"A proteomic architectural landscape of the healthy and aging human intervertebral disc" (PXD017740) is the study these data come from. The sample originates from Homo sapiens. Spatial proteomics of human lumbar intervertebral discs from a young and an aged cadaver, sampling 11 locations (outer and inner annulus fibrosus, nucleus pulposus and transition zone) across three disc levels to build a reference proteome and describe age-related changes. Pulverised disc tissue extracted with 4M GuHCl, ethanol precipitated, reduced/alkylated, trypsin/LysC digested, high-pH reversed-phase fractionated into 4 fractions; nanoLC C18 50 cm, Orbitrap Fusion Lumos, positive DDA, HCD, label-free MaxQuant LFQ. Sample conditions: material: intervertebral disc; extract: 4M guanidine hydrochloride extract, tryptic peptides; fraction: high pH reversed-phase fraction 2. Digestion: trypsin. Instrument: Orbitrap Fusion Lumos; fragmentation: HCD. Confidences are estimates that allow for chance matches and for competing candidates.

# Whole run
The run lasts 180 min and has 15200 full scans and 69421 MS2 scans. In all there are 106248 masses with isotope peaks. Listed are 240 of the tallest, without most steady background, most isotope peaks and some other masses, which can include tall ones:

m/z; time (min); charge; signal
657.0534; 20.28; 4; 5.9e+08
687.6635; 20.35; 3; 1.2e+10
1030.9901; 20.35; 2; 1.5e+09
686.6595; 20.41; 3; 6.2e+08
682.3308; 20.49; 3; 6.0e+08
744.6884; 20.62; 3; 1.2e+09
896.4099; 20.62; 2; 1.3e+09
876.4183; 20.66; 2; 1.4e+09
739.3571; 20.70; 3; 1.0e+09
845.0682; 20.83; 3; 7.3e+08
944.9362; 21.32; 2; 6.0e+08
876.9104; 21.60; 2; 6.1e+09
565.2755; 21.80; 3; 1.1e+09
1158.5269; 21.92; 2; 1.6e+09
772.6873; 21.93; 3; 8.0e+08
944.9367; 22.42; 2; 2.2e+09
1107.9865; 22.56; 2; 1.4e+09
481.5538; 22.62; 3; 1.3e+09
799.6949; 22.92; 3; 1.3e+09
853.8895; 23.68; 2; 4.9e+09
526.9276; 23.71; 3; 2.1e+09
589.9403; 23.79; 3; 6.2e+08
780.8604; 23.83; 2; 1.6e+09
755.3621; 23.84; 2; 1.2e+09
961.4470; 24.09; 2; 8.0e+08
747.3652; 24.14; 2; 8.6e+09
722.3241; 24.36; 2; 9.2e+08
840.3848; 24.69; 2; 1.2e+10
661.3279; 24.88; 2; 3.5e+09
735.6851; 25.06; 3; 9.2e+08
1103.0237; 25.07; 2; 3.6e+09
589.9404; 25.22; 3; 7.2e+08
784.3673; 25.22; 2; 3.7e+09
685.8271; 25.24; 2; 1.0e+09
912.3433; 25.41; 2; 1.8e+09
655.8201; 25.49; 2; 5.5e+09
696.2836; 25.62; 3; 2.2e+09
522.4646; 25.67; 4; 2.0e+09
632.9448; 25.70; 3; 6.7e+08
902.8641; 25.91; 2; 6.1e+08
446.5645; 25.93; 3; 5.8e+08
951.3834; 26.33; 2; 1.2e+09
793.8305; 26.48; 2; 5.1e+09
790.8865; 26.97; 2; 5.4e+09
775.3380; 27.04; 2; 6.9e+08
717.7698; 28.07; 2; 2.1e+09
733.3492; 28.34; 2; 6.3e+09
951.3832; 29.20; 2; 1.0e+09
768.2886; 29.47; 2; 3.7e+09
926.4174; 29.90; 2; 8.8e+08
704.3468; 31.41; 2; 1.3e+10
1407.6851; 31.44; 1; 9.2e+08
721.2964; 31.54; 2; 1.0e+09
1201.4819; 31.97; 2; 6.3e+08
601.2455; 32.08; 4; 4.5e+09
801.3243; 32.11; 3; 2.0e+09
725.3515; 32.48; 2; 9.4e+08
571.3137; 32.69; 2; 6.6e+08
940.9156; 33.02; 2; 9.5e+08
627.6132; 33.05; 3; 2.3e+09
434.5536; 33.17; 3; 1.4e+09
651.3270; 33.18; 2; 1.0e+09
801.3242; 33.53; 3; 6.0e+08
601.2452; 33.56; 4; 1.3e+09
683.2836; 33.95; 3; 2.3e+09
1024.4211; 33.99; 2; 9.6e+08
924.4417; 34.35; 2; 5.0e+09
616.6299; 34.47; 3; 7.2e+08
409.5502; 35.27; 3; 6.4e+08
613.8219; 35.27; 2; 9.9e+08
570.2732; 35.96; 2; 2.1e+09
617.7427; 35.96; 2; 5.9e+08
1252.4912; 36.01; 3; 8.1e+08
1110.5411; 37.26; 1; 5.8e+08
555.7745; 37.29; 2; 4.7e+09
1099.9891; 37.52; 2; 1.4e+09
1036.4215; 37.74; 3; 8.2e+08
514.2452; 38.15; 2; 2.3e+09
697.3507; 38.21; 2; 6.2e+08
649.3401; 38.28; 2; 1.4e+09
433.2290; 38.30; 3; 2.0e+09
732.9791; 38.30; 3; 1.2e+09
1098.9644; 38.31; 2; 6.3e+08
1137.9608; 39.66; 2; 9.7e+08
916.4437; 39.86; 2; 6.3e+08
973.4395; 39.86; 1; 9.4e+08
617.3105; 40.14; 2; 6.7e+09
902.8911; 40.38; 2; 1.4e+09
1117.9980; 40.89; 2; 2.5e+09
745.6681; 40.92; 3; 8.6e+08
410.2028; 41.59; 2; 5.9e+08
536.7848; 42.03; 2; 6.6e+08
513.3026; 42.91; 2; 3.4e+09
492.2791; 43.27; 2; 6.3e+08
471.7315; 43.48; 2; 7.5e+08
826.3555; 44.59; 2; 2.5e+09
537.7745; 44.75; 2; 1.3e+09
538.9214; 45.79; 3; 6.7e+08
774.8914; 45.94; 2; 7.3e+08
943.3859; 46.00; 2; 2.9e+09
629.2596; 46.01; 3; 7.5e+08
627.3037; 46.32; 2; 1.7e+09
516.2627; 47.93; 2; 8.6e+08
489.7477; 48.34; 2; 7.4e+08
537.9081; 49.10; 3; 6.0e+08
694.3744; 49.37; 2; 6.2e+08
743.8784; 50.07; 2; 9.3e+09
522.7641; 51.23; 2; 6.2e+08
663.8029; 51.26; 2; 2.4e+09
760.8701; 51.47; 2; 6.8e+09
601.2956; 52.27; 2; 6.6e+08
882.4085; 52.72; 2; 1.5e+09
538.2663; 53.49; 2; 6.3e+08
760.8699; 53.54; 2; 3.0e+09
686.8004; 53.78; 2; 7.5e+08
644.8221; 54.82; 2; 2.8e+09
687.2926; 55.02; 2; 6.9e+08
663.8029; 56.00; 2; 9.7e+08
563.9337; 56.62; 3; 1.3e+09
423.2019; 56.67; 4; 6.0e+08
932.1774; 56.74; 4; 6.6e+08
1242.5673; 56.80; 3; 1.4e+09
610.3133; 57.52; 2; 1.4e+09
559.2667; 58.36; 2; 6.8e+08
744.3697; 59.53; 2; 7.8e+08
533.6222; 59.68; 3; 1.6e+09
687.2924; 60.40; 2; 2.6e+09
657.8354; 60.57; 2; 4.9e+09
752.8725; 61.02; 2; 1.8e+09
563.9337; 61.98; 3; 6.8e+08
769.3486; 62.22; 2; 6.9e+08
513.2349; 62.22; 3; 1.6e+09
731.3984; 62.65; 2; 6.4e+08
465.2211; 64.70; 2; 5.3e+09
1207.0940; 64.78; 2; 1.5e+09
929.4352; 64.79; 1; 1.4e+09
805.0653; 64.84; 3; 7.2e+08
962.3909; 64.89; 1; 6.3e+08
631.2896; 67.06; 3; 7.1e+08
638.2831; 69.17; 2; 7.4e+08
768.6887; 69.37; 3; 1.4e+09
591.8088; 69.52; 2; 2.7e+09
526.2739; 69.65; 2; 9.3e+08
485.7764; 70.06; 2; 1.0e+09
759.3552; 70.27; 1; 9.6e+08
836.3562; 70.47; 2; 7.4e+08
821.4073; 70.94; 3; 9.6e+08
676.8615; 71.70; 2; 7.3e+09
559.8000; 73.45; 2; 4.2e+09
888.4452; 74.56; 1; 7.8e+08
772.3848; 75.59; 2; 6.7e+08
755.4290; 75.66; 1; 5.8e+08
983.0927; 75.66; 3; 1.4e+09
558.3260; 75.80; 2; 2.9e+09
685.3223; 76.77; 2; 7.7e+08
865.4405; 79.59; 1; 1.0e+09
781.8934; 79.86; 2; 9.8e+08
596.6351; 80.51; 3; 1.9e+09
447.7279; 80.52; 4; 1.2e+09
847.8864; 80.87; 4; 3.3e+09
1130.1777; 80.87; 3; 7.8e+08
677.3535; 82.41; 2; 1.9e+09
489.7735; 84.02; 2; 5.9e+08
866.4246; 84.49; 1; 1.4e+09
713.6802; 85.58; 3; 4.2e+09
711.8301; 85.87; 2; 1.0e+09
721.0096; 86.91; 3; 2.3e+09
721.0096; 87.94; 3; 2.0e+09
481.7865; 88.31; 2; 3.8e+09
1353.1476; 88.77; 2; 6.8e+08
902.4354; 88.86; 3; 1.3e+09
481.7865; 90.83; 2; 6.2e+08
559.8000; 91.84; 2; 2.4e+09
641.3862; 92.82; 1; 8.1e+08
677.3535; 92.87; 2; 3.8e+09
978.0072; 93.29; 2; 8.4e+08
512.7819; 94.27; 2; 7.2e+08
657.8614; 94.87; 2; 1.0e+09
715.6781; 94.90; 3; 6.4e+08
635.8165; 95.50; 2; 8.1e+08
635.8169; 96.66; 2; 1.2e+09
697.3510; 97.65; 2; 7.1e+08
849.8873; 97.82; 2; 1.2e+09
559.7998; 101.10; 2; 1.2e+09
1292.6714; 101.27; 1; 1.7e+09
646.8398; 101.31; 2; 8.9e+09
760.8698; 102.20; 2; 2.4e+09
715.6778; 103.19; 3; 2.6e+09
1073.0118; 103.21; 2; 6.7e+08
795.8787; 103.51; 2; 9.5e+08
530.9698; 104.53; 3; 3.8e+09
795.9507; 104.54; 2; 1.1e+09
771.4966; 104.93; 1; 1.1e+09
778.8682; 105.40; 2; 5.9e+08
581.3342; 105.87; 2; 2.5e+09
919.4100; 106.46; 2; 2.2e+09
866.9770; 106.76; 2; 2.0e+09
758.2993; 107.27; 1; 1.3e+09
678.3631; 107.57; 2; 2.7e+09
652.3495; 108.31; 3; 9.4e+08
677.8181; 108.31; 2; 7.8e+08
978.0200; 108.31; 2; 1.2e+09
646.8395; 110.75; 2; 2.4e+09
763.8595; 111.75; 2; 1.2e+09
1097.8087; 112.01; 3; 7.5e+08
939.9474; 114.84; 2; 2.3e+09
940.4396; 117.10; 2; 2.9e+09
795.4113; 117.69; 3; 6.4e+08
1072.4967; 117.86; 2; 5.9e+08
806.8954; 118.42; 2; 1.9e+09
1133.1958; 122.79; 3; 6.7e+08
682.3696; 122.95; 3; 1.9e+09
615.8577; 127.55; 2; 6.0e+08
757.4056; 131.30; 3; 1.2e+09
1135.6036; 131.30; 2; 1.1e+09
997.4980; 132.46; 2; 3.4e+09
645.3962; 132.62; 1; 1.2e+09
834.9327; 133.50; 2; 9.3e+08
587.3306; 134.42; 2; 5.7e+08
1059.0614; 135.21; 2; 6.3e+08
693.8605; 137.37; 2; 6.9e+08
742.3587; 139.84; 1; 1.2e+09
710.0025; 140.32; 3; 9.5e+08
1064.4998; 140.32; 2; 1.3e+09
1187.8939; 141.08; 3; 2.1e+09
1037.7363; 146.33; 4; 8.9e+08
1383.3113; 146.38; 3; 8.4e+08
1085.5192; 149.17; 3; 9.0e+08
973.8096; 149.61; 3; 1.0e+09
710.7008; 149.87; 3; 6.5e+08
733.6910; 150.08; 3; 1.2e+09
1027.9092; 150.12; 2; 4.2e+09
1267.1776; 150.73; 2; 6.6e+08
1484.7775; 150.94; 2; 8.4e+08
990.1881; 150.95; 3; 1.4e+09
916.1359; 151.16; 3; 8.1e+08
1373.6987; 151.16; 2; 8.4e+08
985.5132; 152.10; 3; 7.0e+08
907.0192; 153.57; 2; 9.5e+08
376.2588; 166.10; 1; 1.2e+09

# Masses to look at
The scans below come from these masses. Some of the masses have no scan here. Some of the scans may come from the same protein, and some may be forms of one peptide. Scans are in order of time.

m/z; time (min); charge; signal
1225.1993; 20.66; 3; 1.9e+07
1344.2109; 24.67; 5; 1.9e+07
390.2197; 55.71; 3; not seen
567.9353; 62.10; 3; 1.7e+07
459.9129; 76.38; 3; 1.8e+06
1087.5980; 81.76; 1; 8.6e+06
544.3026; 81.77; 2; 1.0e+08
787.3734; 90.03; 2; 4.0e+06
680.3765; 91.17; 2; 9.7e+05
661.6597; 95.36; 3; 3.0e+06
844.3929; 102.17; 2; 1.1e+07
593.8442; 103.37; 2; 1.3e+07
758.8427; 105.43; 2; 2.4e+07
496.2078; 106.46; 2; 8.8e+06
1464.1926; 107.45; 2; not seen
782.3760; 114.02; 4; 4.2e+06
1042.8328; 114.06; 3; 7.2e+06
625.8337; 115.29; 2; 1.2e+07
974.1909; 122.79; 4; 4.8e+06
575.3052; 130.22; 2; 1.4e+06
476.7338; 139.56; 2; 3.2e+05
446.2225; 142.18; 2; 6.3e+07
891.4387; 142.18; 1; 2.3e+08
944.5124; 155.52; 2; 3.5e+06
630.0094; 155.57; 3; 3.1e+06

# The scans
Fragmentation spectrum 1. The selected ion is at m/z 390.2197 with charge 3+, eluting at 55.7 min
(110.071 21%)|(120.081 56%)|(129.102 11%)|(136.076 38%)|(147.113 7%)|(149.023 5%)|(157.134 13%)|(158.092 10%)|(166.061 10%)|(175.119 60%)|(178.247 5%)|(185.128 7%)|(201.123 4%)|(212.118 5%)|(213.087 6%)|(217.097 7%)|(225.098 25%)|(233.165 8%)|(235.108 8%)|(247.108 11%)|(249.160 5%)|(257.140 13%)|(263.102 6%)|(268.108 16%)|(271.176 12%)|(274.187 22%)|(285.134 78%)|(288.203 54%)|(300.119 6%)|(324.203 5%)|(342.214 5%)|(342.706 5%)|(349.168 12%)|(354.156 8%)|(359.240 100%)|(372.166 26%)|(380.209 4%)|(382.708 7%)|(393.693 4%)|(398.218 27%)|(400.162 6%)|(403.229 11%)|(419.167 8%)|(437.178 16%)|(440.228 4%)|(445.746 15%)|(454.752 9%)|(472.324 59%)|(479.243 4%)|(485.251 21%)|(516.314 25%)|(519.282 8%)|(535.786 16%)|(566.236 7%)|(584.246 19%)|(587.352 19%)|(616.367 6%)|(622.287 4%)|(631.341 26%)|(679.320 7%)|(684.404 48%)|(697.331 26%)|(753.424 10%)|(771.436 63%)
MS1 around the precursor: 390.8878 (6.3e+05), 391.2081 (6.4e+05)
Identified fragments: 359.240 is y3, 285.134 is internal FH, 771.436 is y7, 175.119 is y1, 472.324 is y4, 120.081 is Imm-F, 288.203 is y2, 684.404 is y6, 398.218 is b3, 697.331 is b6, 372.166 is internal FHS, 225.098 is internal HS, 110.071 is Imm-H, 485.251 is b4, 587.352 is y5, 437.178 is internal HSPD, 445.746 is y8-H2O(2+), 157.134 is internal LA-CO, 257.140 is internal FH-CO, 349.168 is b6(2+), 271.176 is y2-NH3, 753.424 is y7-H2O, 158.092 is y1-NH3, 454.752 is y8(2+), 519.282 is y9-H2O(2+), 354.156 is internal FHS-H2O, 233.165 is a2, 679.320 is b6-H2O, 185.128 is internal LA, 300.119 is internal SPD, 213.087 is internal PD, 342.214 is y3-NH3, 342.706 is y6(2+), 380.209 is b3-H2O
Interpretation: IFHSPDLAIR (99%)

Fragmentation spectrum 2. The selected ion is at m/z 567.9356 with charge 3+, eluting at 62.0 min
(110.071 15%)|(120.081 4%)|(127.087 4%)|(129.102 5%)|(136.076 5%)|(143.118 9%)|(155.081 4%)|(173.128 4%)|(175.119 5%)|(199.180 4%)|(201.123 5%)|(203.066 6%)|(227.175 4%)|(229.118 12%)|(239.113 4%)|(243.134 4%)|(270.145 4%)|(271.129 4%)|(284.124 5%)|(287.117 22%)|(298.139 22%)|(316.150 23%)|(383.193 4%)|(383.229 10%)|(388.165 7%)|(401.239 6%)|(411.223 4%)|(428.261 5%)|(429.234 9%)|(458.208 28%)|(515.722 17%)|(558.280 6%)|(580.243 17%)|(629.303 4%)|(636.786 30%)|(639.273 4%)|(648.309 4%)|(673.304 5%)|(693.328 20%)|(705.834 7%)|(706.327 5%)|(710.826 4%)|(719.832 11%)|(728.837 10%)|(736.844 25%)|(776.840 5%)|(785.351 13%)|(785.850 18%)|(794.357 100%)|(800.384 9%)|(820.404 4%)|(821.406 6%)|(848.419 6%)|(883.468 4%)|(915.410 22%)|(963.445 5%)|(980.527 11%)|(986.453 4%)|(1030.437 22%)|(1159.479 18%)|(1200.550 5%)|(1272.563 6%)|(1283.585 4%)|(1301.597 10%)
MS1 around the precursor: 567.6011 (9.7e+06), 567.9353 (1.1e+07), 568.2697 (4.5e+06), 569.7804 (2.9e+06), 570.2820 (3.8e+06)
Identified fragments: 636.786 is y9(2+), 736.844 is y11(2+), 693.328 is y10(2+), 1272.563 is y9, 136.076 is Imm-Y, 175.119 is y1, 120.081 is Imm-F
Interpretation: KTSLEDFYLDE[+57.0215]ER (15%); alternatively KTSLEDFYLDEE[+57.0215]R (15%); alternatively KTSLEDFYLD[+57.0215]EER (10%)
Too few site-determining ions to place the modification firmly.

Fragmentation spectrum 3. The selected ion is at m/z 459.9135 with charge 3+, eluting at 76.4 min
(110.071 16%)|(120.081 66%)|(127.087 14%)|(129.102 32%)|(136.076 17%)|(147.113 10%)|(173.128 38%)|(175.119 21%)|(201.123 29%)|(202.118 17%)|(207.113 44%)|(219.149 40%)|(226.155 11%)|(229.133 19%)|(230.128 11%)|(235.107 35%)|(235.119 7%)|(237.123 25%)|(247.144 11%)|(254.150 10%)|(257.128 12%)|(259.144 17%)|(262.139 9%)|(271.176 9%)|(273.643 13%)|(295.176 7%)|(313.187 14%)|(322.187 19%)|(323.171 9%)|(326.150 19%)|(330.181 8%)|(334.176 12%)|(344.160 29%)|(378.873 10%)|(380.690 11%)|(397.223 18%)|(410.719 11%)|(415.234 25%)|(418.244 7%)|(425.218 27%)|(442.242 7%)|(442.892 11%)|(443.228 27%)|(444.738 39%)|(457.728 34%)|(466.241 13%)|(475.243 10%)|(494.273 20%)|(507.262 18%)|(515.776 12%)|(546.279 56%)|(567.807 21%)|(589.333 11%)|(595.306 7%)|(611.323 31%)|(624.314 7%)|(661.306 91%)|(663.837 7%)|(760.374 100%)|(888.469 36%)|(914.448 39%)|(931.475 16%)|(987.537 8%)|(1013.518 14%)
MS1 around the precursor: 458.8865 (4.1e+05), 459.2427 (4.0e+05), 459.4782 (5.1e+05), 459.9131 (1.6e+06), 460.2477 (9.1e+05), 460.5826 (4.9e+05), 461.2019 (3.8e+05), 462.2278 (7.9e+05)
Identified fragments: 760.374 is y6, 661.306 is y5, 120.081 is Imm-F, 546.279 is y4, 207.113 is internal SF-CO, 219.149 is internal FV-CO, 444.738 is y7(2+), 888.469 is y7, 235.107 is internal SF, 129.102 is a1, 611.323 is y10(2+), 175.119 is y1, 567.807 is y9(2+), 494.273 is y8(2+), 322.187 is y2, 110.071 is Imm-H, 273.643 is y4(2+), 334.176 is internal SFV, 247.144 is internal FV, 230.128 is y3(2+), 380.690 is y6(2+), 378.873 is y9(3+), 987.537 is y8
Interpretation: [+43.0058]-LSFVKVDSHFR (75%); alternatively LSFVK[+43.0058]VDSHFR (10%)
Too few site-determining ions to place the modification firmly.

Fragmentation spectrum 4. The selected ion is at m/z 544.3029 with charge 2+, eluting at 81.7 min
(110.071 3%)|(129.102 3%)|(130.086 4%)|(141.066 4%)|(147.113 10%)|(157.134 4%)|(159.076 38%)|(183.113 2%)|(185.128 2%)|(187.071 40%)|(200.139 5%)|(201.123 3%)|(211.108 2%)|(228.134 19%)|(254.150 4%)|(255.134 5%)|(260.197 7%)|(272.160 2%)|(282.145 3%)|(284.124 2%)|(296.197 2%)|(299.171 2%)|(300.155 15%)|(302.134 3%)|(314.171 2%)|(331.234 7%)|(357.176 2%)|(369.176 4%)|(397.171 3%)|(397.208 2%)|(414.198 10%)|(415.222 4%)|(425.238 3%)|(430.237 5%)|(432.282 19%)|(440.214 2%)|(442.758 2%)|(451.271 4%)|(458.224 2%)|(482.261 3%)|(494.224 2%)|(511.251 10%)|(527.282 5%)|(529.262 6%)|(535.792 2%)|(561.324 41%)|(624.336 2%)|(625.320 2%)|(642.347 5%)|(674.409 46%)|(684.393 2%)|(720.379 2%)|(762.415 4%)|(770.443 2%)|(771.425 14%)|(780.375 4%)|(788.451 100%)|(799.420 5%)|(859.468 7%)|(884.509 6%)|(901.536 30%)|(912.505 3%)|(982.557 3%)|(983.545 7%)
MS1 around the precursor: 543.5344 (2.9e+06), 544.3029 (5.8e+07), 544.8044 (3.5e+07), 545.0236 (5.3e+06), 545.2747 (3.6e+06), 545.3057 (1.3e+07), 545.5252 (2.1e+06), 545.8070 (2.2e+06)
Identified fragments: 788.451 is y7, 674.409 is y6, 561.324 is y5, 187.071 is b2, 159.076 is a2, 901.536 is y8, 432.282 is y4, 228.134 is internal LN, 300.155 is b3, 771.425 is y7-NH3, 147.113 is y1, 414.198 is b4, 331.234 is y3, 260.197 is y2, 884.509 is y8-NH3, 527.282 is b5, 200.139 is internal LN-CO, 130.086 is y1-NH3, 157.134 is internal AL-CO, 451.271 is y8(2+), 415.222 is internal IETA, 397.171 is b4-NH3, 302.134 is internal ETA, 282.145 is b3-H2O, 129.102 is y1-H2O, 272.160 is a3, 357.176 is internal NIE, 442.758 is y8-NH3(2+), 284.124 is internal ETA-H2O, 770.443 is y7-H2O, 458.224 is internal NIET, 535.792 is p-NH3(2+), 299.171 is internal ALN, 185.128 is internal AL
Interpretation: DALNIETAIK (99%)

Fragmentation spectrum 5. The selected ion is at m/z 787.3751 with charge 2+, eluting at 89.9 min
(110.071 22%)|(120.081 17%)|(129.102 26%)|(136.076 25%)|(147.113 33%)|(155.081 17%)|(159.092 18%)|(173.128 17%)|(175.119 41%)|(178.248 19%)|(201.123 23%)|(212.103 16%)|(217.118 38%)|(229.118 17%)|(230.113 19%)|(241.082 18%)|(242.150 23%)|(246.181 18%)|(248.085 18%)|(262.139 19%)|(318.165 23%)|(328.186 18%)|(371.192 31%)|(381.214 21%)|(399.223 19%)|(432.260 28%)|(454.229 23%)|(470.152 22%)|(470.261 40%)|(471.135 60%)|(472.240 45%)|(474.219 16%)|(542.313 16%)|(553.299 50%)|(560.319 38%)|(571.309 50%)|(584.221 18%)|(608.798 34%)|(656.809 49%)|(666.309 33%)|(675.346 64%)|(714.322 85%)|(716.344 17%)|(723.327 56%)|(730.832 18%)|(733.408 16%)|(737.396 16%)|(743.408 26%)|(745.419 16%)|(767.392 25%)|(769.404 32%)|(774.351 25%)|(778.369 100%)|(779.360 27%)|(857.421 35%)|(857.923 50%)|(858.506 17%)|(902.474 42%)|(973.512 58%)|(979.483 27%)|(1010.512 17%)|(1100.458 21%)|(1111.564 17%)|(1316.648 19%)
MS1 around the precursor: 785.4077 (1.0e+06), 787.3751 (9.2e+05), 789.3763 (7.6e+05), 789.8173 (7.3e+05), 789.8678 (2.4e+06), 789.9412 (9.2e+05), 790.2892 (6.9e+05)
Identified fragments: 778.369 is p-H2O(2+), 675.346 is y5, 471.135 is b4-NH3, 973.512 is y8, 902.474 is y7, 560.319 is y4, 147.113 is y1, 432.260 is y3, 129.102 is y1-H2O, 470.152 is b4-H2O, 1316.648 is y11, 230.113 is a2, 159.092 is Imm-W, 241.082 is b2-NH3, 584.221 is b5-NH3, 246.181 is y2
Interpretation: QEDDLANIN[+0.9840]QWVK (98%)

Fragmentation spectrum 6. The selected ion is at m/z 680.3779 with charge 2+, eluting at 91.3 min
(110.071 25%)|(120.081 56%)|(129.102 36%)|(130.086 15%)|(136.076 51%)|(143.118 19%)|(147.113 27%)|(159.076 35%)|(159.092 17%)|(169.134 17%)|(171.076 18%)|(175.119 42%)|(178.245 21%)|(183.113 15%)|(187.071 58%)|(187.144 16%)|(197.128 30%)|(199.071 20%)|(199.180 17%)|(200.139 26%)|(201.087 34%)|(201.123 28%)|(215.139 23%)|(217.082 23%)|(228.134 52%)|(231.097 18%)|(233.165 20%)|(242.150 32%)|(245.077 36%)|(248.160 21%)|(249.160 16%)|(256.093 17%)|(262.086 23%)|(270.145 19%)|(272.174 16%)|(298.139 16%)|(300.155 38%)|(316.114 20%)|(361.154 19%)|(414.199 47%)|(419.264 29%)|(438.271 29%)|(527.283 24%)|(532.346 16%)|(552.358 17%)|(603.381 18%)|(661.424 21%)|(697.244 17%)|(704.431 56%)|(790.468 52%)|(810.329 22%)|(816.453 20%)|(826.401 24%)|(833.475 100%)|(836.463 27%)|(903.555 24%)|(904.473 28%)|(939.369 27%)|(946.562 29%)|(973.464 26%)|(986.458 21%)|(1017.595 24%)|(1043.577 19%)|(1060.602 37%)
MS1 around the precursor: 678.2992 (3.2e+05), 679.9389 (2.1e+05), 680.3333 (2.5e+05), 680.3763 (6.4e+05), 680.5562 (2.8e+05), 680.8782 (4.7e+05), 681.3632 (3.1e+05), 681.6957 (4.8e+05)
Relative to scan 4, this peptide measures about 272.15 Da heavier. Shared peaks include scan 4's b2, b3, b4, b5 and y1. Shifted by that mass: scan 4's y2 to 532.346 (y4 here), y3 to 603.381 (y5 here), y4 to 704.431 (y6 here), y5 to 833.475 (y7 here), y6 to 946.562 (y8 here).
Identified fragments: 833.475 is y7, 187.071 is b2, 704.431 is y6, 414.199 is b4, 300.155 is b3, 1060.602 is y9, 129.102 is y1-H2O, 159.076 is a2, 419.264 is y3, 946.562 is y8, 147.113 is y1, 527.283 is b5, 248.160 is y2, 816.453 is y7-NH3, 1043.577 is y9-NH3, 603.381 is y5, 532.346 is y4, 130.086 is y1-NH3
Interpretation: DALNIETAIK[+43.0058]TK (90%)

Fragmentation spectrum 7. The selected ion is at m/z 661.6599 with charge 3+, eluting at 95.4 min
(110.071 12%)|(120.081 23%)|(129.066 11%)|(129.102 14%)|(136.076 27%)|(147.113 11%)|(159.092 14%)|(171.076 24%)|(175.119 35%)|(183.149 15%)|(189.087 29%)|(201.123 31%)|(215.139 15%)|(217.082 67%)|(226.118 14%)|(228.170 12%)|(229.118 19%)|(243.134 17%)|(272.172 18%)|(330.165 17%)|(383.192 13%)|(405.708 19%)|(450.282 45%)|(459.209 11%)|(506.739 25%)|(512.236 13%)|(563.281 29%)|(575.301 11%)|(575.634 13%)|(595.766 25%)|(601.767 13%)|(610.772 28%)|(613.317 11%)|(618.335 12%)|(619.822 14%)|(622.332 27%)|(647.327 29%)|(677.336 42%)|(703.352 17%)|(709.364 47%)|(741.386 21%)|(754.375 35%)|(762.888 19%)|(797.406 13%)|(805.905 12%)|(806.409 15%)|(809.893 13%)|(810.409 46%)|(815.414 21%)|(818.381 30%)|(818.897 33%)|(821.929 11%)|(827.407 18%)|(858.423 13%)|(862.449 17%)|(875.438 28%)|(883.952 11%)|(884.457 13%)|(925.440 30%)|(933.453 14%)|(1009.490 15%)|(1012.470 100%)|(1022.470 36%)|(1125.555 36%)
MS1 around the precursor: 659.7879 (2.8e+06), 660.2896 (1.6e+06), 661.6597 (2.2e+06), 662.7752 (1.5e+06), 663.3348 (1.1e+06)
Identified fragments: 1012.470 is y9, 217.082 is b2, 709.364 is y6, 810.409 is y7, 450.282 is y3, 677.336 is y12(2+), 1125.555 is y10, 754.375 is y13-NH3(2+), 818.897 is y14-NH3(2+), 201.123 is internal IS, 925.440 is y8, 189.087 is a2, 563.281 is y10(2+), 875.438 is y15-NH3(2+), 622.332 is y5, 506.739 is y9(2+), 120.081 is Imm-F, 405.708 is y7(2+), 762.888 is y13(2+), 229.118 is internal DL, 827.407 is y14(2+), 243.134 is internal LE, 330.165 is b3, 215.139 is internal LE-CO, 619.822 is y11(2+), 129.102 is y1-H2O, 858.423 is b7, 884.457 is y15(2+) isotope, 147.113 is y1, 459.209 is b4, 883.952 is y15(2+)
Interpretation: TDLEK[+43.0058]DIISDTSGDFRK (90%)

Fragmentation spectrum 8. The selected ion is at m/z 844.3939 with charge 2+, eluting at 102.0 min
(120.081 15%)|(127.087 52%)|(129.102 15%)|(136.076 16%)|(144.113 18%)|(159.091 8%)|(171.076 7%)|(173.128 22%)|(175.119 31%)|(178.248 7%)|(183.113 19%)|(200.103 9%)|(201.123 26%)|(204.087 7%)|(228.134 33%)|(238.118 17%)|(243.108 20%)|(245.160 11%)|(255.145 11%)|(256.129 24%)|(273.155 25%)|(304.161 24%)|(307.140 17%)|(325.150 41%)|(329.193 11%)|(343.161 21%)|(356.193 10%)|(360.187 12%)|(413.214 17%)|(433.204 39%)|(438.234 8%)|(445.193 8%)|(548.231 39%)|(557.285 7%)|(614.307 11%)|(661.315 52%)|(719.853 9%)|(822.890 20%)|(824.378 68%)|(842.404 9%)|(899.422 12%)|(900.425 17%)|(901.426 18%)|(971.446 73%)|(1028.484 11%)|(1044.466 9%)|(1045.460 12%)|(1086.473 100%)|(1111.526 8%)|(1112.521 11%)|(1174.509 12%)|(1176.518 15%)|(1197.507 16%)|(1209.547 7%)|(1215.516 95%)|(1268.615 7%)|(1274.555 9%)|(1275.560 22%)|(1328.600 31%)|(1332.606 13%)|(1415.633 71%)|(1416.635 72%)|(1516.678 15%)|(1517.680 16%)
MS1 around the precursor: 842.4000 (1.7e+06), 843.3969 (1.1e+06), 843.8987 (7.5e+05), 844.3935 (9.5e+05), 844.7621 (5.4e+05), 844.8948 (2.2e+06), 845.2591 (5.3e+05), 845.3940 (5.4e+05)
Identified fragments: 1086.473 is y8, 1215.516 is y9, 971.446 is y7, 1416.635 is y11 isotope, 1415.633 is y11, 824.378 is y6, 661.315 is y5, 433.204 is y3, 548.231 is y4, 1328.600 is y10, 175.119 is y1, 201.123 is internal SL, 273.155 is b2, 304.161 is y2, 256.129 is b2-NH3, 173.128 is internal SL-CO, 343.161 is b3-NH3, 183.113 is internal SL-H2O, 144.113 is a1, 1517.680 is y12 isotope, 1197.507 is y9-H2O, 136.076 is Imm-Y, 120.081 is Imm-F, 1516.678 is y12, 360.187 is b3, 255.145 is b2-H2O, 245.160 is a2, 445.193 is internal SLED
Interpretation: K[+43.0058]TSLEDFYLDEER (75%); alternatively [+43.0058]-KTSLEDFYLDEER (15%)
Too few site-determining ions to place the modification firmly.

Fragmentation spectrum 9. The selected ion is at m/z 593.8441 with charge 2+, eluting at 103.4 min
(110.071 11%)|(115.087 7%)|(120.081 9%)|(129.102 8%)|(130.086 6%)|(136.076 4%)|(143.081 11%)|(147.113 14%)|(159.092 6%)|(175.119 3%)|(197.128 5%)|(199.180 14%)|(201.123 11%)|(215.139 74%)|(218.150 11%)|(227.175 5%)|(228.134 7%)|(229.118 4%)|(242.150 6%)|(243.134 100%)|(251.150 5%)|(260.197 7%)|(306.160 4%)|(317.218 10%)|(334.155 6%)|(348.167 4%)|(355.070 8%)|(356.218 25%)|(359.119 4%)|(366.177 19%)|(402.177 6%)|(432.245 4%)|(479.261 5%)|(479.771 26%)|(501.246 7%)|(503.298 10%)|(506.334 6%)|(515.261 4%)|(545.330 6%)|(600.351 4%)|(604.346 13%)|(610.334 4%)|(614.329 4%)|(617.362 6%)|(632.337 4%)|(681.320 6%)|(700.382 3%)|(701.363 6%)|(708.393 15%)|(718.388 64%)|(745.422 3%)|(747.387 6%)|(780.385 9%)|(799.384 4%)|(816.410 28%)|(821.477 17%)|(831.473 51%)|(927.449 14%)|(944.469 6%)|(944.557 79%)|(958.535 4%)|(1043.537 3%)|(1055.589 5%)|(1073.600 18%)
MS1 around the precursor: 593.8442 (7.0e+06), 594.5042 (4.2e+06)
Identified fragments: 243.134 is b2, 944.557 is y8, 215.139 is a2, 718.388 is y6, 831.473 is y7, 356.218 is b3, 1073.600 is y9, 147.113 is y1, 199.180 is internal LI-CO, 604.346 is y5, 218.150 is y2, 201.123 is y2-NH3, 503.298 is y4, 317.218 is y3, 129.102 is y1-H2O, 228.134 is internal IN, 501.246 is internal NTWV, 402.177 is internal NTW, 159.092 is Imm-W, 701.363 is y6-NH3, 130.086 is y1-NH3, 227.175 is internal LI, 1055.589 is y9-H2O, 515.261 is internal INTW, 700.382 is y6-H2O
Interpretation: LELINTWVAK (99%)

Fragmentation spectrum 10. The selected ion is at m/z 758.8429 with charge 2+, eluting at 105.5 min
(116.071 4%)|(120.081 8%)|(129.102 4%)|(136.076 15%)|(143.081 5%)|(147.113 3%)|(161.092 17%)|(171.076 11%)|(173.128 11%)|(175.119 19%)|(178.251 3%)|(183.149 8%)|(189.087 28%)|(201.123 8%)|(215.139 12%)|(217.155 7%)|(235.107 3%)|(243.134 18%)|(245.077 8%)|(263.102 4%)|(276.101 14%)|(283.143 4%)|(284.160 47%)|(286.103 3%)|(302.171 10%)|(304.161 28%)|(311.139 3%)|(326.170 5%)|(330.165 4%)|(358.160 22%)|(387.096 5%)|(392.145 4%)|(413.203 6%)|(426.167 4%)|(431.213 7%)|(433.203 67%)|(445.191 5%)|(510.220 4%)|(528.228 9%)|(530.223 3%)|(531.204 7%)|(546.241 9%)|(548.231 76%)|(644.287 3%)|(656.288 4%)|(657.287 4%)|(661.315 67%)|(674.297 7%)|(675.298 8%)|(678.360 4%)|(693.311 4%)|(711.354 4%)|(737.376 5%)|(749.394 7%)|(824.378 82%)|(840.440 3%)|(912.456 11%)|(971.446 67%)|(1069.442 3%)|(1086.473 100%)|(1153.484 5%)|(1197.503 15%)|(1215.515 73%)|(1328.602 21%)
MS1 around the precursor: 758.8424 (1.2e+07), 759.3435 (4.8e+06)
Identified fragments: 1086.473 is y8, 824.378 is y6, 548.231 is y4, 1215.515 is y9, 661.315 is y5, 971.446 is y7, 433.203 is y3, 284.160 is b3-H2O, 189.087 is b2, 304.161 is y2, 358.160 is internal LED, 1328.602 is y10, 175.119 is y1, 243.134 is internal LE, 161.092 is a2, 1197.503 is y9-H2O, 136.076 is Imm-Y, 215.139 is internal LE-CO, 171.076 is b2-H2O, 173.128 is internal SL-CO, 302.171 is b3, 528.228 is b5-H2O, 546.241 is b5, 675.298 is b6-H2O, 201.123 is internal SL, 120.081 is Imm-F, 245.077 is internal ED, 431.213 is b4, 531.204 is y4-NH3, 413.203 is b4-H2O, 445.191 is internal SLED, 392.145 is internal EDF, 330.165 is internal SLE, 263.102 is internal DF, 693.311 is b6, 283.143 is internal FY-CO, 656.288 is y10-NH3(2+), 426.167 is internal DFY, 1069.442 is y8-NH3, 311.139 is internal FY, 235.107 is internal DF-CO, 530.223 is y4-H2O, 644.287 is y5-NH3
Interpretation: TSLEDFYLDEER (99%)

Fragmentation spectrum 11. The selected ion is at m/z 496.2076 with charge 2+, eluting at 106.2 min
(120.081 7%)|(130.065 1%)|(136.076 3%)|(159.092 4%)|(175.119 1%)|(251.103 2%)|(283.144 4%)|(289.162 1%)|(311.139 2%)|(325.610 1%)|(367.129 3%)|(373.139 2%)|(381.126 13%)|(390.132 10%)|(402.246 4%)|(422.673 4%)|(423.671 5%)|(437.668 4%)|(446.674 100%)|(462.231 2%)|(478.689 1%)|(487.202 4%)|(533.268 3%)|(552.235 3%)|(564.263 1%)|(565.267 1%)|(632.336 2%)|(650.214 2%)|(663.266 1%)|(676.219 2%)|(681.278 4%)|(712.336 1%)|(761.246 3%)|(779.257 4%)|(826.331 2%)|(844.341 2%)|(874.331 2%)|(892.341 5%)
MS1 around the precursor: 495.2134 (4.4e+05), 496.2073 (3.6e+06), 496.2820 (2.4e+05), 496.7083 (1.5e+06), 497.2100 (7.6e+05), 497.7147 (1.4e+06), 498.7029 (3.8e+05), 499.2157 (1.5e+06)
Identified fragments: 120.081 is Imm-F, 283.144 is a2, 422.673 is b6(2+), 487.202 is p-H2O(2+), 681.278 is y5, 136.076 is Imm-Y, 552.235 is y4, 844.341 is b6, 826.331 is b6-H2O, 311.139 is b2, 663.266 is y5-H2O
Interpretation: FYEKEM[+15.9949]E (60%)

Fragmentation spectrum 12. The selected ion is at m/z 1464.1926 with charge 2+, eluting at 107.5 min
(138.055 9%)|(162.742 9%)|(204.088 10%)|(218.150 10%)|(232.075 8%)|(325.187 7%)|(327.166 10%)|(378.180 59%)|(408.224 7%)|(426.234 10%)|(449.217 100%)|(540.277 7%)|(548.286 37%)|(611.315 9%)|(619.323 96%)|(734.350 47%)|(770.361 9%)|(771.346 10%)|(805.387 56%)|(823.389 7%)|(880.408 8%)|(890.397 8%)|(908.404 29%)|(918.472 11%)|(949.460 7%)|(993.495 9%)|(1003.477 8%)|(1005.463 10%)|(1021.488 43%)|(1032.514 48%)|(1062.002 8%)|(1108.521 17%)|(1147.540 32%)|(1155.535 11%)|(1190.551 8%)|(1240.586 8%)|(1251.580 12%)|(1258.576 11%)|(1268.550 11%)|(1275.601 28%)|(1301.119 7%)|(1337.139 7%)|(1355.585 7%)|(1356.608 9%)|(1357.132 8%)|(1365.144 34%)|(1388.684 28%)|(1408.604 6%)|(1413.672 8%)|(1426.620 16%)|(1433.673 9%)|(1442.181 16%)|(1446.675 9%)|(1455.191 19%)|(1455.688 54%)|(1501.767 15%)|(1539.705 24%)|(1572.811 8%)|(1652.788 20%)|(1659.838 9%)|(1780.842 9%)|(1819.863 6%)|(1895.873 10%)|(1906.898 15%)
Identified fragments: 449.217 is y4, 619.323 is y6, 378.180 is y3, 805.387 is y8, 1455.688 is p-NH3(2+), 1032.514 is y10, 734.350 is y7, 1021.488 is b10, 548.286 is y5, 1365.144 is y26(2+), 1147.540 is y11, 908.404 is b9, 1388.684 is y13, 1275.601 is y12, 1539.705 is b15, 1652.788 is b16, 1455.191 is p-H2O(2+), 1108.521 is b11, 1426.620 is b14, 1906.898 is y18, 1501.767 is y14, 1251.580 is y23(2+), 918.472 is y9, 1268.550 is b12, 1258.576 is y12-NH3, 1895.873 is b18, 771.346 is b8, 1005.463 is b19(2+), 327.166 is b4, 218.150 is y2, 426.234 is b5, 993.495 is a10, 1780.842 is b17, 770.361 is b15(2+), 611.315 is b7, 1659.838 is y16, 232.075 is internal AC[+57.0215], 1413.672 is y27(2+), 1572.811 is y15, 1190.551 is b23(2+), 890.397 is b9-H2O, 1062.002 is b20(2+), 1003.477 is b10-H2O, 880.408 is a9, 540.277 is b6, 1355.585 is b13, 408.224 is b5-H2O, 325.187 is internal PGAV, 1301.119 is y24(2+), 1819.863 is y17, 1408.604 is b14-H2O
Interpretation: TPGAVNAC[+57.0215]HLSC[+57.0215]SALLQDNIADAVAC[+57.0215]AK (99%)

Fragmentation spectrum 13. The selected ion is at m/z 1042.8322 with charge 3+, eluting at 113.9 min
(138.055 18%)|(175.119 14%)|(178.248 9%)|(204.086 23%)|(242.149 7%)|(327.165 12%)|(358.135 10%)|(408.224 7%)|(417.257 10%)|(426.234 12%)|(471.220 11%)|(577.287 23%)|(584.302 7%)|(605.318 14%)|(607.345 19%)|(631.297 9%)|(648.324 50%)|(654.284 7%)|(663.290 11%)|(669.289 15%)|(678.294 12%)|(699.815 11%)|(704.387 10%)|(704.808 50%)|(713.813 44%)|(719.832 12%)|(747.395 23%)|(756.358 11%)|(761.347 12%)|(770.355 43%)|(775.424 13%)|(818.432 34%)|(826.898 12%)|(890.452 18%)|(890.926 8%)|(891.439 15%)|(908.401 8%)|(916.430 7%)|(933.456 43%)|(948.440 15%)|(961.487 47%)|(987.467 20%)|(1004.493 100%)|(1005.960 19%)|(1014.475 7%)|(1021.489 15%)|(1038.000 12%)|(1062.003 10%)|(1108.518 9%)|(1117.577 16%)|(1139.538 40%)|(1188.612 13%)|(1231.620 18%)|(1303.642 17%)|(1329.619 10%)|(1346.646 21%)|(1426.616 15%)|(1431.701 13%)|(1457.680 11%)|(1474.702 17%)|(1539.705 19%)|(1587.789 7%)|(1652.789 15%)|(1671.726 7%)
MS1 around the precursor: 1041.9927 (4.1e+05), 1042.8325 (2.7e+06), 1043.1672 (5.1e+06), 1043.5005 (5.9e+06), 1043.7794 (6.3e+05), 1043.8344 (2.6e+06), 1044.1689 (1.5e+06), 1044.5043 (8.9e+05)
Against scan 12, the neutral mass is about 199.10 Da heavier. Recurring here: that scan's b9, b10, b11, b14, b15, b15(2+), b16 and b20(2+). Shifted by that mass: scan 12's y2 to 417.257 (y3 here), y3 to 577.287 (y4 here), y4 to 648.324 (y5 here), y5 to 747.395 (y6 here), y6 to 818.432 (y7 here).
Identified fragments: 1004.493 is y9, 648.324 is y5, 704.808 is b14-H2O(2+), 713.813 is b14(2+), 933.456 is y8, 770.355 is b15(2+), 818.432 is y7, 747.395 is y6, 577.287 is y4, 1346.646 is y12, 987.467 is y9-NH3, 1539.705 is b15, 1231.620 is y11, 1474.702 is y13, 1117.577 is y10, 1652.789 is b16, 669.289 is b13-H2O(2+), 1426.616 is b14, 948.440 is b18(2+), 1021.489 is b10, 175.119 is y1, 327.165 is b4, 761.347 is b15-H2O(2+), 678.294 is b13(2+), 426.234 is b5, 826.898 is b16(2+), 1457.680 is y13-NH3, 471.220 is internal LQDN, 1329.619 is y12-NH3, 1062.003 is b20(2+), 358.135 is internal QDN, 417.257 is y3, 631.297 is y5-NH3, 1108.518 is b11, 908.401 is b9, 890.926 is b17(2+), 242.149 is internal LQ, 1587.789 is y14, 408.224 is b5-H2O, 916.430 is y8-NH3
Interpretation: TPGAVNAC[+57.0215]HLSC[+57.0215]SALLQDNIADAVAC[+57.0215]AK[+43.0058]R (90%)

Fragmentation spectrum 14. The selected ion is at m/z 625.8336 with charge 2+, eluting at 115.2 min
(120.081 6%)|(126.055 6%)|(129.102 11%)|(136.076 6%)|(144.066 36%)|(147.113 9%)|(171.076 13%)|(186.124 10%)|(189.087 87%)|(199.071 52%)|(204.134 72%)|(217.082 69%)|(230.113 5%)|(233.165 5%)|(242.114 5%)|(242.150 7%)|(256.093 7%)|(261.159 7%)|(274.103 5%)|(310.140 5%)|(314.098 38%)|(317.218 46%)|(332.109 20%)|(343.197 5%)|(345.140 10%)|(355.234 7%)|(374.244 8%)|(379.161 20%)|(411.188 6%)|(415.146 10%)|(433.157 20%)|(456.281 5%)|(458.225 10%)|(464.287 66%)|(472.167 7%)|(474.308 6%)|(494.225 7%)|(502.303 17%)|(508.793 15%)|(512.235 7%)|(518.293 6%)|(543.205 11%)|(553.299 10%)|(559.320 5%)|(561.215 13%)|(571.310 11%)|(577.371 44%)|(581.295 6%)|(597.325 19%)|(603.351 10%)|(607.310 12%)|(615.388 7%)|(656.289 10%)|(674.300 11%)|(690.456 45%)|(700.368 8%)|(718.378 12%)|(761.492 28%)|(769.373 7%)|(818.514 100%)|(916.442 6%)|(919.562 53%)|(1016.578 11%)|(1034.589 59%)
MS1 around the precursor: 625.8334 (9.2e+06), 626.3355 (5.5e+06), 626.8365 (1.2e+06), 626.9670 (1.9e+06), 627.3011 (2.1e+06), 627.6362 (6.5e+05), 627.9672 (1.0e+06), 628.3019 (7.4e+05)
Identified fragments: 818.514 is y8, 189.087 is a2, 204.134 is y2, 217.082 is b2, 464.287 is y4, 1034.589 is y10, 919.562 is y9, 199.071 is b2-H2O, 317.218 is y3, 690.456 is y6, 577.371 is y5, 314.098 is b3-H2O, 761.492 is y7, 332.109 is b3, 433.157 is b4, 508.793 is y10-H2O(2+), 561.215 is b6, 543.205 is b6-H2O, 129.102 is y1-H2O, 1016.578 is y10-H2O, 674.300 is b7, 186.124 is y2-H2O, 415.146 is b4-H2O, 345.140 is internal DTGA, 656.289 is b7-H2O, 147.113 is y1, 374.244 is internal LLF, 256.093 is internal DTG-H2O, 472.167 is b5-H2O, 769.373 is b8-H2O, 355.234 is internal GALL, 261.159 is internal LF, 242.150 is internal GAL, 120.081 is Imm-F, 916.442 is b9-H2O, 274.103 is internal DTG, 233.165 is internal LF-CO, 343.197 is internal TGAL, 559.320 is y11-H2O(2+), 230.113 is internal TGA
Interpretation: DTDTGALLFIGK (99%)

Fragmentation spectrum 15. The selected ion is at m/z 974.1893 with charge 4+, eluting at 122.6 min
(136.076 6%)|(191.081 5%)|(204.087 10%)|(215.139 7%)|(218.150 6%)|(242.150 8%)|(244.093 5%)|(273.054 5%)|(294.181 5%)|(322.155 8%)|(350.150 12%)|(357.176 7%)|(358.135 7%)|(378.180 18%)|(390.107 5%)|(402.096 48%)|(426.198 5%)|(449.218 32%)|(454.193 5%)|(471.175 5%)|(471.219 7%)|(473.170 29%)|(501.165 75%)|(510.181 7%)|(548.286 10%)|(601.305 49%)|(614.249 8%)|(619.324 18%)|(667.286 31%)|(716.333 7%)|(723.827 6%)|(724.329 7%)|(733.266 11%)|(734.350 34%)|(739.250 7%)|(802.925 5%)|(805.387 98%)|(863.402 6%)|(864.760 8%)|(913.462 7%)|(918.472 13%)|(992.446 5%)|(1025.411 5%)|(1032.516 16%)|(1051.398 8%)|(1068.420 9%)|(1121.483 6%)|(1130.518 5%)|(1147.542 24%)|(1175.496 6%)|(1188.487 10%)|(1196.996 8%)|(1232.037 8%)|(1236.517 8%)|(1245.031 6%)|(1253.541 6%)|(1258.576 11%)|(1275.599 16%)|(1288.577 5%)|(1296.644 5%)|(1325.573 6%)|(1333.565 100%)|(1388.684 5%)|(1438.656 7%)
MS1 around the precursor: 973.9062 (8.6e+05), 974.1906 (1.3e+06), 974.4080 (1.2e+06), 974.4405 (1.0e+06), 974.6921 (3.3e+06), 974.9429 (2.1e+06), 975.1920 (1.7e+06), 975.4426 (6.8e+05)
Relative to scan 12, the neutral mass is about 966.36 Da heavier. Recurring here: scan 12's y6, y7, y8, y9, y10, y11, y12 and y13. Shifted by that mass, divided by the ion's charge: scan 12's b15(2+) to 1253.541 (b22(2+) here).
Identified fragments: 805.387 is y8, 734.350 is y7, 449.218 is y4, 1147.542 is y11, 378.180 is y3, 619.324 is y6, 1032.516 is y10, 1275.599 is y12, 918.472 is y9, 350.150 is b2, 1258.576 is y12-NH3, 548.286 is y5, 1188.487 is b21-NH3(2+), 1068.420 is b8, 1051.398 is b8-NH3, 1196.996 is b21(2+), 242.150 is internal LQ, 322.155 is a2, 357.176 is internal LQD, 716.333 is y7-H2O, 739.250 is b5, 510.181 is b3, 358.135 is internal QDN, 471.219 is internal LQDN, 1253.541 is b22(2+), 218.150 is y2, 136.076 is Imm-Y, 1245.031 is b22-NH3(2+), 1130.518 is y11-NH3, 244.093 is internal QD, 1388.684 is y13, 390.107 is internal C[+57.0215]ND
Interpretation: YWC[+57.0215]NDGK[+43.0058]TPGAVNAC[+57.0215]HLSC[+57.0215]SALLQDNIADAVAC[+57.0215]AK (85%)

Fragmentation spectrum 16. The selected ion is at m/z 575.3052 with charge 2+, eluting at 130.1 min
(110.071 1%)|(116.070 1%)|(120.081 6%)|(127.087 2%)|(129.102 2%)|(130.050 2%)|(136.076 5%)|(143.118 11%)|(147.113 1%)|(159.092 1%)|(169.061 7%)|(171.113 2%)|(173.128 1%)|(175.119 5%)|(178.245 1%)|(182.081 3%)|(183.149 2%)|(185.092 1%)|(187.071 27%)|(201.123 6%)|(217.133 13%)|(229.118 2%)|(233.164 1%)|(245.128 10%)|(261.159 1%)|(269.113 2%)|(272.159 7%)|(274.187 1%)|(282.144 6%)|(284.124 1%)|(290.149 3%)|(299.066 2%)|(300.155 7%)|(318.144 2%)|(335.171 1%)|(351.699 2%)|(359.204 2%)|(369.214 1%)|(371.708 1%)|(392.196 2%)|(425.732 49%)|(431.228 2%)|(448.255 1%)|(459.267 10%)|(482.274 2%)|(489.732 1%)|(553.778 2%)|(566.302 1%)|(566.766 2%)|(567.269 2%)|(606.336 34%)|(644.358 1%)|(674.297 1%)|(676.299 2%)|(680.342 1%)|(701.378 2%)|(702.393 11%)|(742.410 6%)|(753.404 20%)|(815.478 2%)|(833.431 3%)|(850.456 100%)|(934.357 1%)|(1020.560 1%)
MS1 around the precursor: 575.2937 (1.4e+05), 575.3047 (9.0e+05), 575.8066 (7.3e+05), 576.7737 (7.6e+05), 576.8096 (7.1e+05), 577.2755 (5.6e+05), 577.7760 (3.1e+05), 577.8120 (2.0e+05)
Identified fragments: 850.456 is y7, 425.732 is y7(2+), 606.336 is y5, 187.071 is b2, 753.404 is y6, 217.133 is internal PF-CO, 143.118 is internal GI-CO, 459.267 is y4, 245.128 is internal PF, 300.155 is b3, 272.159 is a3, 169.061 is b2-H2O, 120.081 is Imm-F, 282.144 is b3-H2O, 175.119 is y1, 833.431 is y7-NH3, 171.113 is internal GI, 482.274 is y8(2+), 392.196 is internal PFF, 274.187 is y2, 566.302 is p-H2O(2+), 1020.560 is y9
Interpretation: Q[+0.9840]GIPFFGQVR (99%)

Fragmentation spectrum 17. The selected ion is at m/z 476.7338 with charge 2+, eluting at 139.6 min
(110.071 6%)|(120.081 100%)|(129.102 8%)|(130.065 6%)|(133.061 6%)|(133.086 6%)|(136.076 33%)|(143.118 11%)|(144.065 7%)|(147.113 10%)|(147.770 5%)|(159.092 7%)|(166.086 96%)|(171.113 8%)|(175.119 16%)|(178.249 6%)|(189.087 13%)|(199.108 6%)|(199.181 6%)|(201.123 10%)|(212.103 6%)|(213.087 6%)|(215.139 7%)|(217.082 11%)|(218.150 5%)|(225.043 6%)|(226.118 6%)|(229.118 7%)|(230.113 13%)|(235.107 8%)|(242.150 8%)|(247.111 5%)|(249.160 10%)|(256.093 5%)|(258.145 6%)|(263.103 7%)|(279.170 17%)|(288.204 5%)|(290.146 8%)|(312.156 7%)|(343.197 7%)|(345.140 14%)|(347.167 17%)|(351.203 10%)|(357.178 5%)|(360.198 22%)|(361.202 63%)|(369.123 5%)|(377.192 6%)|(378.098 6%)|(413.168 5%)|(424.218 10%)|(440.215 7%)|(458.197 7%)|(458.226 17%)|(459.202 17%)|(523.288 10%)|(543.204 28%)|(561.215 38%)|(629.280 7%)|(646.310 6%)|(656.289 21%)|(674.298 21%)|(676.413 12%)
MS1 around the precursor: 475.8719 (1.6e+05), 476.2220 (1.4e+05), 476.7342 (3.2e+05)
Relative to scan 14, the neutral mass is about 298.20 Da lighter. Shared peaks include that scan's b2, b6 and b7. Shifted by that mass: scan 14's y4 to 166.086 (y1 here), y5 to 279.170 (y2 here).
Identified fragments: 120.081 is Imm-F, 166.086 is y1, 561.215 is b6, 543.204 is b6-H2O, 674.298 is b7, 656.289 is b7-H2O, 279.170 is y2, 345.140 is internal DTGA, 230.113 is internal TGA, 189.087 is a2, 217.082 is b2, 242.150 is internal GAL, 343.197 is internal TGAL, 212.103 is internal TGA-H2O
Interpretation: DTDTGALLF (95%)

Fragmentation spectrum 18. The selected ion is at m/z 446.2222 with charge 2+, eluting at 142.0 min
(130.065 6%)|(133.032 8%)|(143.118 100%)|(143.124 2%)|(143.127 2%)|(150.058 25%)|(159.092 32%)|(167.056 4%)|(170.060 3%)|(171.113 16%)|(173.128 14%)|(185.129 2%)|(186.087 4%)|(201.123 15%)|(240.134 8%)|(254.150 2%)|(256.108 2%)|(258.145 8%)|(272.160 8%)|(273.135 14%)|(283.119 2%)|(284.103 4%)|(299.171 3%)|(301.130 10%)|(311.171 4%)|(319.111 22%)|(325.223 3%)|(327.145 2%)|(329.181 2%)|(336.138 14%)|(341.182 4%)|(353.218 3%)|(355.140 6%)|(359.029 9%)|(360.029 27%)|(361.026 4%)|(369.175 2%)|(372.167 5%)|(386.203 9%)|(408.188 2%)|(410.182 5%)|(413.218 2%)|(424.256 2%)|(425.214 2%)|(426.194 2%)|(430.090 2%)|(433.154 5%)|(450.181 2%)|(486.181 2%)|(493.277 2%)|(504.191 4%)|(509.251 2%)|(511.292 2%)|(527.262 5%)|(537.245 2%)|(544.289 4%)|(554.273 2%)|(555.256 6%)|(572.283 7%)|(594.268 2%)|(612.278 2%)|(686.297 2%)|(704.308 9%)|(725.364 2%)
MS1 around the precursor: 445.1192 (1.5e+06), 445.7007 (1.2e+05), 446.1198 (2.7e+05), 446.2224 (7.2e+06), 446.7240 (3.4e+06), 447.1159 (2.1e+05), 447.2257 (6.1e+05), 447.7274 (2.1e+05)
Identified fragments: 143.118 is a2, 159.092 is Imm-W, 150.058 is y1, 171.113 is b2, 201.123 is internal IS, 336.138 is y2, 273.135 is internal NW-CO, 173.128 is internal IS-CO, 301.130 is internal NW, 704.308 is y6-NH3, 386.203 is internal SLAN, 258.145 is b3, 240.134 is b3-H2O, 272.160 is internal SLA, 433.154 is y3-NH3, 372.167 is internal ANW, 186.087 is internal AN, 504.191 is y4-NH3, 299.171 is internal LAN, 353.218 is b4-H2O, 254.150 is internal SLA-H2O, 725.364 is b7-NH3, 450.181 is y3, 185.129 is internal LA, 424.256 is b5-H2O
Interpretation: GISLANWM (98%)

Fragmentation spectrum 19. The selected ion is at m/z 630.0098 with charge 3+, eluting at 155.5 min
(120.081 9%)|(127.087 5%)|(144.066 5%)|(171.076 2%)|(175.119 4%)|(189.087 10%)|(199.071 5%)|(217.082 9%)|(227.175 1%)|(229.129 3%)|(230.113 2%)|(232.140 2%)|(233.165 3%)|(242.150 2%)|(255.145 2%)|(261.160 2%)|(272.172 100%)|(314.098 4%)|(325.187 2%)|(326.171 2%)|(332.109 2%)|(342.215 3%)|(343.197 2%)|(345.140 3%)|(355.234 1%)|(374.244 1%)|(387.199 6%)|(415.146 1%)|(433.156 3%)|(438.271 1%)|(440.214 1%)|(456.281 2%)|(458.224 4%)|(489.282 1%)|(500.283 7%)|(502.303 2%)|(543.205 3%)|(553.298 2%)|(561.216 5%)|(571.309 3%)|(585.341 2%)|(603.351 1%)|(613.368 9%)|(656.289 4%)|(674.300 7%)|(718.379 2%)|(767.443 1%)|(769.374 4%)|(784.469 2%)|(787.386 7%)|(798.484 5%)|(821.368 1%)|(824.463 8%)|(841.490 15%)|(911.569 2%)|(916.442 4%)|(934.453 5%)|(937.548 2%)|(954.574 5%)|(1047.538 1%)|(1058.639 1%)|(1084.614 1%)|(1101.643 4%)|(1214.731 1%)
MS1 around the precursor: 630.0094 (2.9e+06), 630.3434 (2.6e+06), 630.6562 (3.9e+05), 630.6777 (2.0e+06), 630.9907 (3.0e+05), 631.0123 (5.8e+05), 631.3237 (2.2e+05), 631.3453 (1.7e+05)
Against scan 14, the neutral mass is about 637.35 Da heavier. Shared peaks include scan 14's b2, b3, b4, b6 and b7. Moved by the same mass: scan 14's y1 to 784.469 (y6 here), y2 to 841.490 (y7 here), y3 to 954.574 (y8 here), y4 to 1101.643 (y9 here), y5 to 1214.731 (y10 here).
Identified fragments: 272.172 is y2, 841.490 is y7, 189.087 is a2, 613.368 is y5, 217.082 is b2, 120.081 is Imm-F, 824.463 is y7-NH3, 787.386 is b8, 674.300 is b7, 500.283 is y4, 387.199 is y3, 199.071 is b2-H2O, 561.216 is b6, 954.574 is y8, 934.453 is b9, 314.098 is b3-H2O, 769.374 is b8-H2O, 656.289 is b7-H2O, 1101.643 is y9, 916.442 is b9-H2O, 175.119 is y1, 543.205 is b6-H2O, 345.140 is internal DTGA, 233.165 is internal LF-CO, 433.156 is b4, 342.215 is internal IGK[+43.0058], 229.129 is internal GK[+43.0058], 784.469 is y6, 261.160 is internal LF, 332.109 is b3, 242.150 is internal GAL, 343.197 is internal TGAL, 255.145 is y2-NH3, 230.113 is internal TGA, 937.548 is y8-NH3, 326.171 is internal LDP, 227.175 is internal LL, 1084.614 is y9-NH3, 415.146 is b4-H2O, 355.234 is internal GALL, 1047.538 is b10, 489.282 is internal FIGK[+43.0058], 374.244 is internal LLF, 1214.731 is y10, 767.443 is y6-NH3
Interpretation: DTDTGALLFIGK[+43.0058]ILDPR (90%)

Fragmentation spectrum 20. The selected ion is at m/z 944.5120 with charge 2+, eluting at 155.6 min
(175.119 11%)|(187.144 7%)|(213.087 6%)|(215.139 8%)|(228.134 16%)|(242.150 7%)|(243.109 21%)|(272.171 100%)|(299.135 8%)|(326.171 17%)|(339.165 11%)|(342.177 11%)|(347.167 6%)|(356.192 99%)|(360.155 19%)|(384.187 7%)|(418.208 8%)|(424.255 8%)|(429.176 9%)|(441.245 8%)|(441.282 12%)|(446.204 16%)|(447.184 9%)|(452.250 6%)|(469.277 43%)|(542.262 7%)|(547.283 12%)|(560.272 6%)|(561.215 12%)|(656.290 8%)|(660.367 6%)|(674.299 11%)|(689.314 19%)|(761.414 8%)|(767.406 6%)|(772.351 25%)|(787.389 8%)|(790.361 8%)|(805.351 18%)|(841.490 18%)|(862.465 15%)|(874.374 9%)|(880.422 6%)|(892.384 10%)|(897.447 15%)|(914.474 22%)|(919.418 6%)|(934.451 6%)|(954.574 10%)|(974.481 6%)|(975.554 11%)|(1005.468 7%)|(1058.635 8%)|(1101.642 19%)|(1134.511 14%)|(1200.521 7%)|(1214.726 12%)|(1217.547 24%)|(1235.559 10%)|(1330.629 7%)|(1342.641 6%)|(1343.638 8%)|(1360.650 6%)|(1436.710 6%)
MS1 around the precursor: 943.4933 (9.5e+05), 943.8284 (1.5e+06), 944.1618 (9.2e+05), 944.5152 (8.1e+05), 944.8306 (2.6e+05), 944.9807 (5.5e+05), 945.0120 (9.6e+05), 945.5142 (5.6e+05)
Identified fragments: 272.171 is y2, 469.277 is y8-NH3(2+), 1101.642 is y9, 841.490 is y7, 326.171 is internal LDP, 561.215 is b6, 1214.726 is y10, 175.119 is y1, 674.299 is b7, 954.574 is y8, 656.290 is b7-H2O, 787.389 is b8, 242.150 is internal GAL, 934.451 is b9
Interpretation: DTDTGALLFIGK[+43.0058]ILDPR (35%)

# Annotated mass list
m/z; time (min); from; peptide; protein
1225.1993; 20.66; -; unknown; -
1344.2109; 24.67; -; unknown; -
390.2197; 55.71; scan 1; IFHSPDLAIR; SERPING1
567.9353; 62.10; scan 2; KTSLEDFYLDE[+57.0215]ER (only a guess); SERPINF1, if the peptide is right
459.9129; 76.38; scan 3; [+43.0058]-LSFVKVDSHFR (site uncertain); A2M
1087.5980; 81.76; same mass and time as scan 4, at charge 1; DALNIETAIK; ANXA2 (or a close relative)
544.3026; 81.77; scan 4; DALNIETAIK; ANXA2 (or a close relative)
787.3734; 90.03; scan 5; QEDDLANIN[+0.9840]QWVK; SERPINF2
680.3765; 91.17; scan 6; DALNIETAIK[+43.0058]TK; ANXA2 (or a close relative)
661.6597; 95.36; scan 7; TDLEK[+43.0058]DIISDTSGDFRK; ANXA2 (or a close relative)
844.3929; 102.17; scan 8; K[+43.0058]TSLEDFYLDEER (site uncertain); SERPINF1
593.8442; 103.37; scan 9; LELINTWVAK; SERPING1
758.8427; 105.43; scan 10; TSLEDFYLDEER; SERPINF1
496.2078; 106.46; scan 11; FYEKEM[+15.9949]E (uncertain); CFI, if the peptide is right
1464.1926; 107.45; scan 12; TPGAVNAC[+57.0215]HLSC[+57.0215]SALLQDNIADAVAC[+57.0215]AK; LYZ
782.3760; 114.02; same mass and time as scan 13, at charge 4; TPGAVNAC[+57.0215]HLSC[+57.0215]SALLQDNIADAVAC[+57.0215]AK[+43.0058]R; LYZ
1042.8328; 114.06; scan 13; TPGAVNAC[+57.0215]HLSC[+57.0215]SALLQDNIADAVAC[+57.0215]AK[+43.0058]R; LYZ
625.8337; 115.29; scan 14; DTDTGALLFIGK; SERPINF1
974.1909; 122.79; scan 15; YWC[+57.0215]NDGK[+43.0058]TPGAVNAC[+57.0215]HLSC[+57.0215]SALLQDNIADAVAC[+57.0215]AK; LYZ
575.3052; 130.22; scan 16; Q[+0.9840]GIPFFGQVR; A2M
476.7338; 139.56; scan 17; DTDTGALLF; SERPINF1
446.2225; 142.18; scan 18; GISLANWM; LYZ
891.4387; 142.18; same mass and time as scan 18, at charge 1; GISLANWM; LYZ
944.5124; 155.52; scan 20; DTDTGALLFIGK[+43.0058]ILDPR (only a guess); SERPINF1, if the peptide is right
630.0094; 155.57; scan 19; DTDTGALLFIGK[+43.0058]ILDPR; SERPINF1

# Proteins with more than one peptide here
- Scans 1 and 9: 2 peptides of Plasma protease C1 inhibitor (SERPING1, P05155). These scans cover residues 224-233 and 259-268 of its 500 residues.
- Scans 3 and 16: 2 peptides of Alpha-2-macroglobulin (A2M, P01023). These scans cover residues 350-370 of its 1474 residues.
- Scans 4, 6 and 7: 3 peptides of Annexin A2 (ANXA2, P07355). These scans cover residues 38-49 and 153-169 of its 339 residues. Each could also come from a close relative.
- Scans 8, 10, 14, 17 and 19: 5 peptides of Pigment epithelium-derived factor (SERPINF1, P36955). These scans cover residues 225-237 and 400-416 of its 418 residues. Scans 2 and 20 may belong here too.
- Scans 12, 13, 15 and 18: 4 peptides of Lysozyme C (LYZ, P61626). These scans cover residues 40-47 and 81-116 of its 148 residues.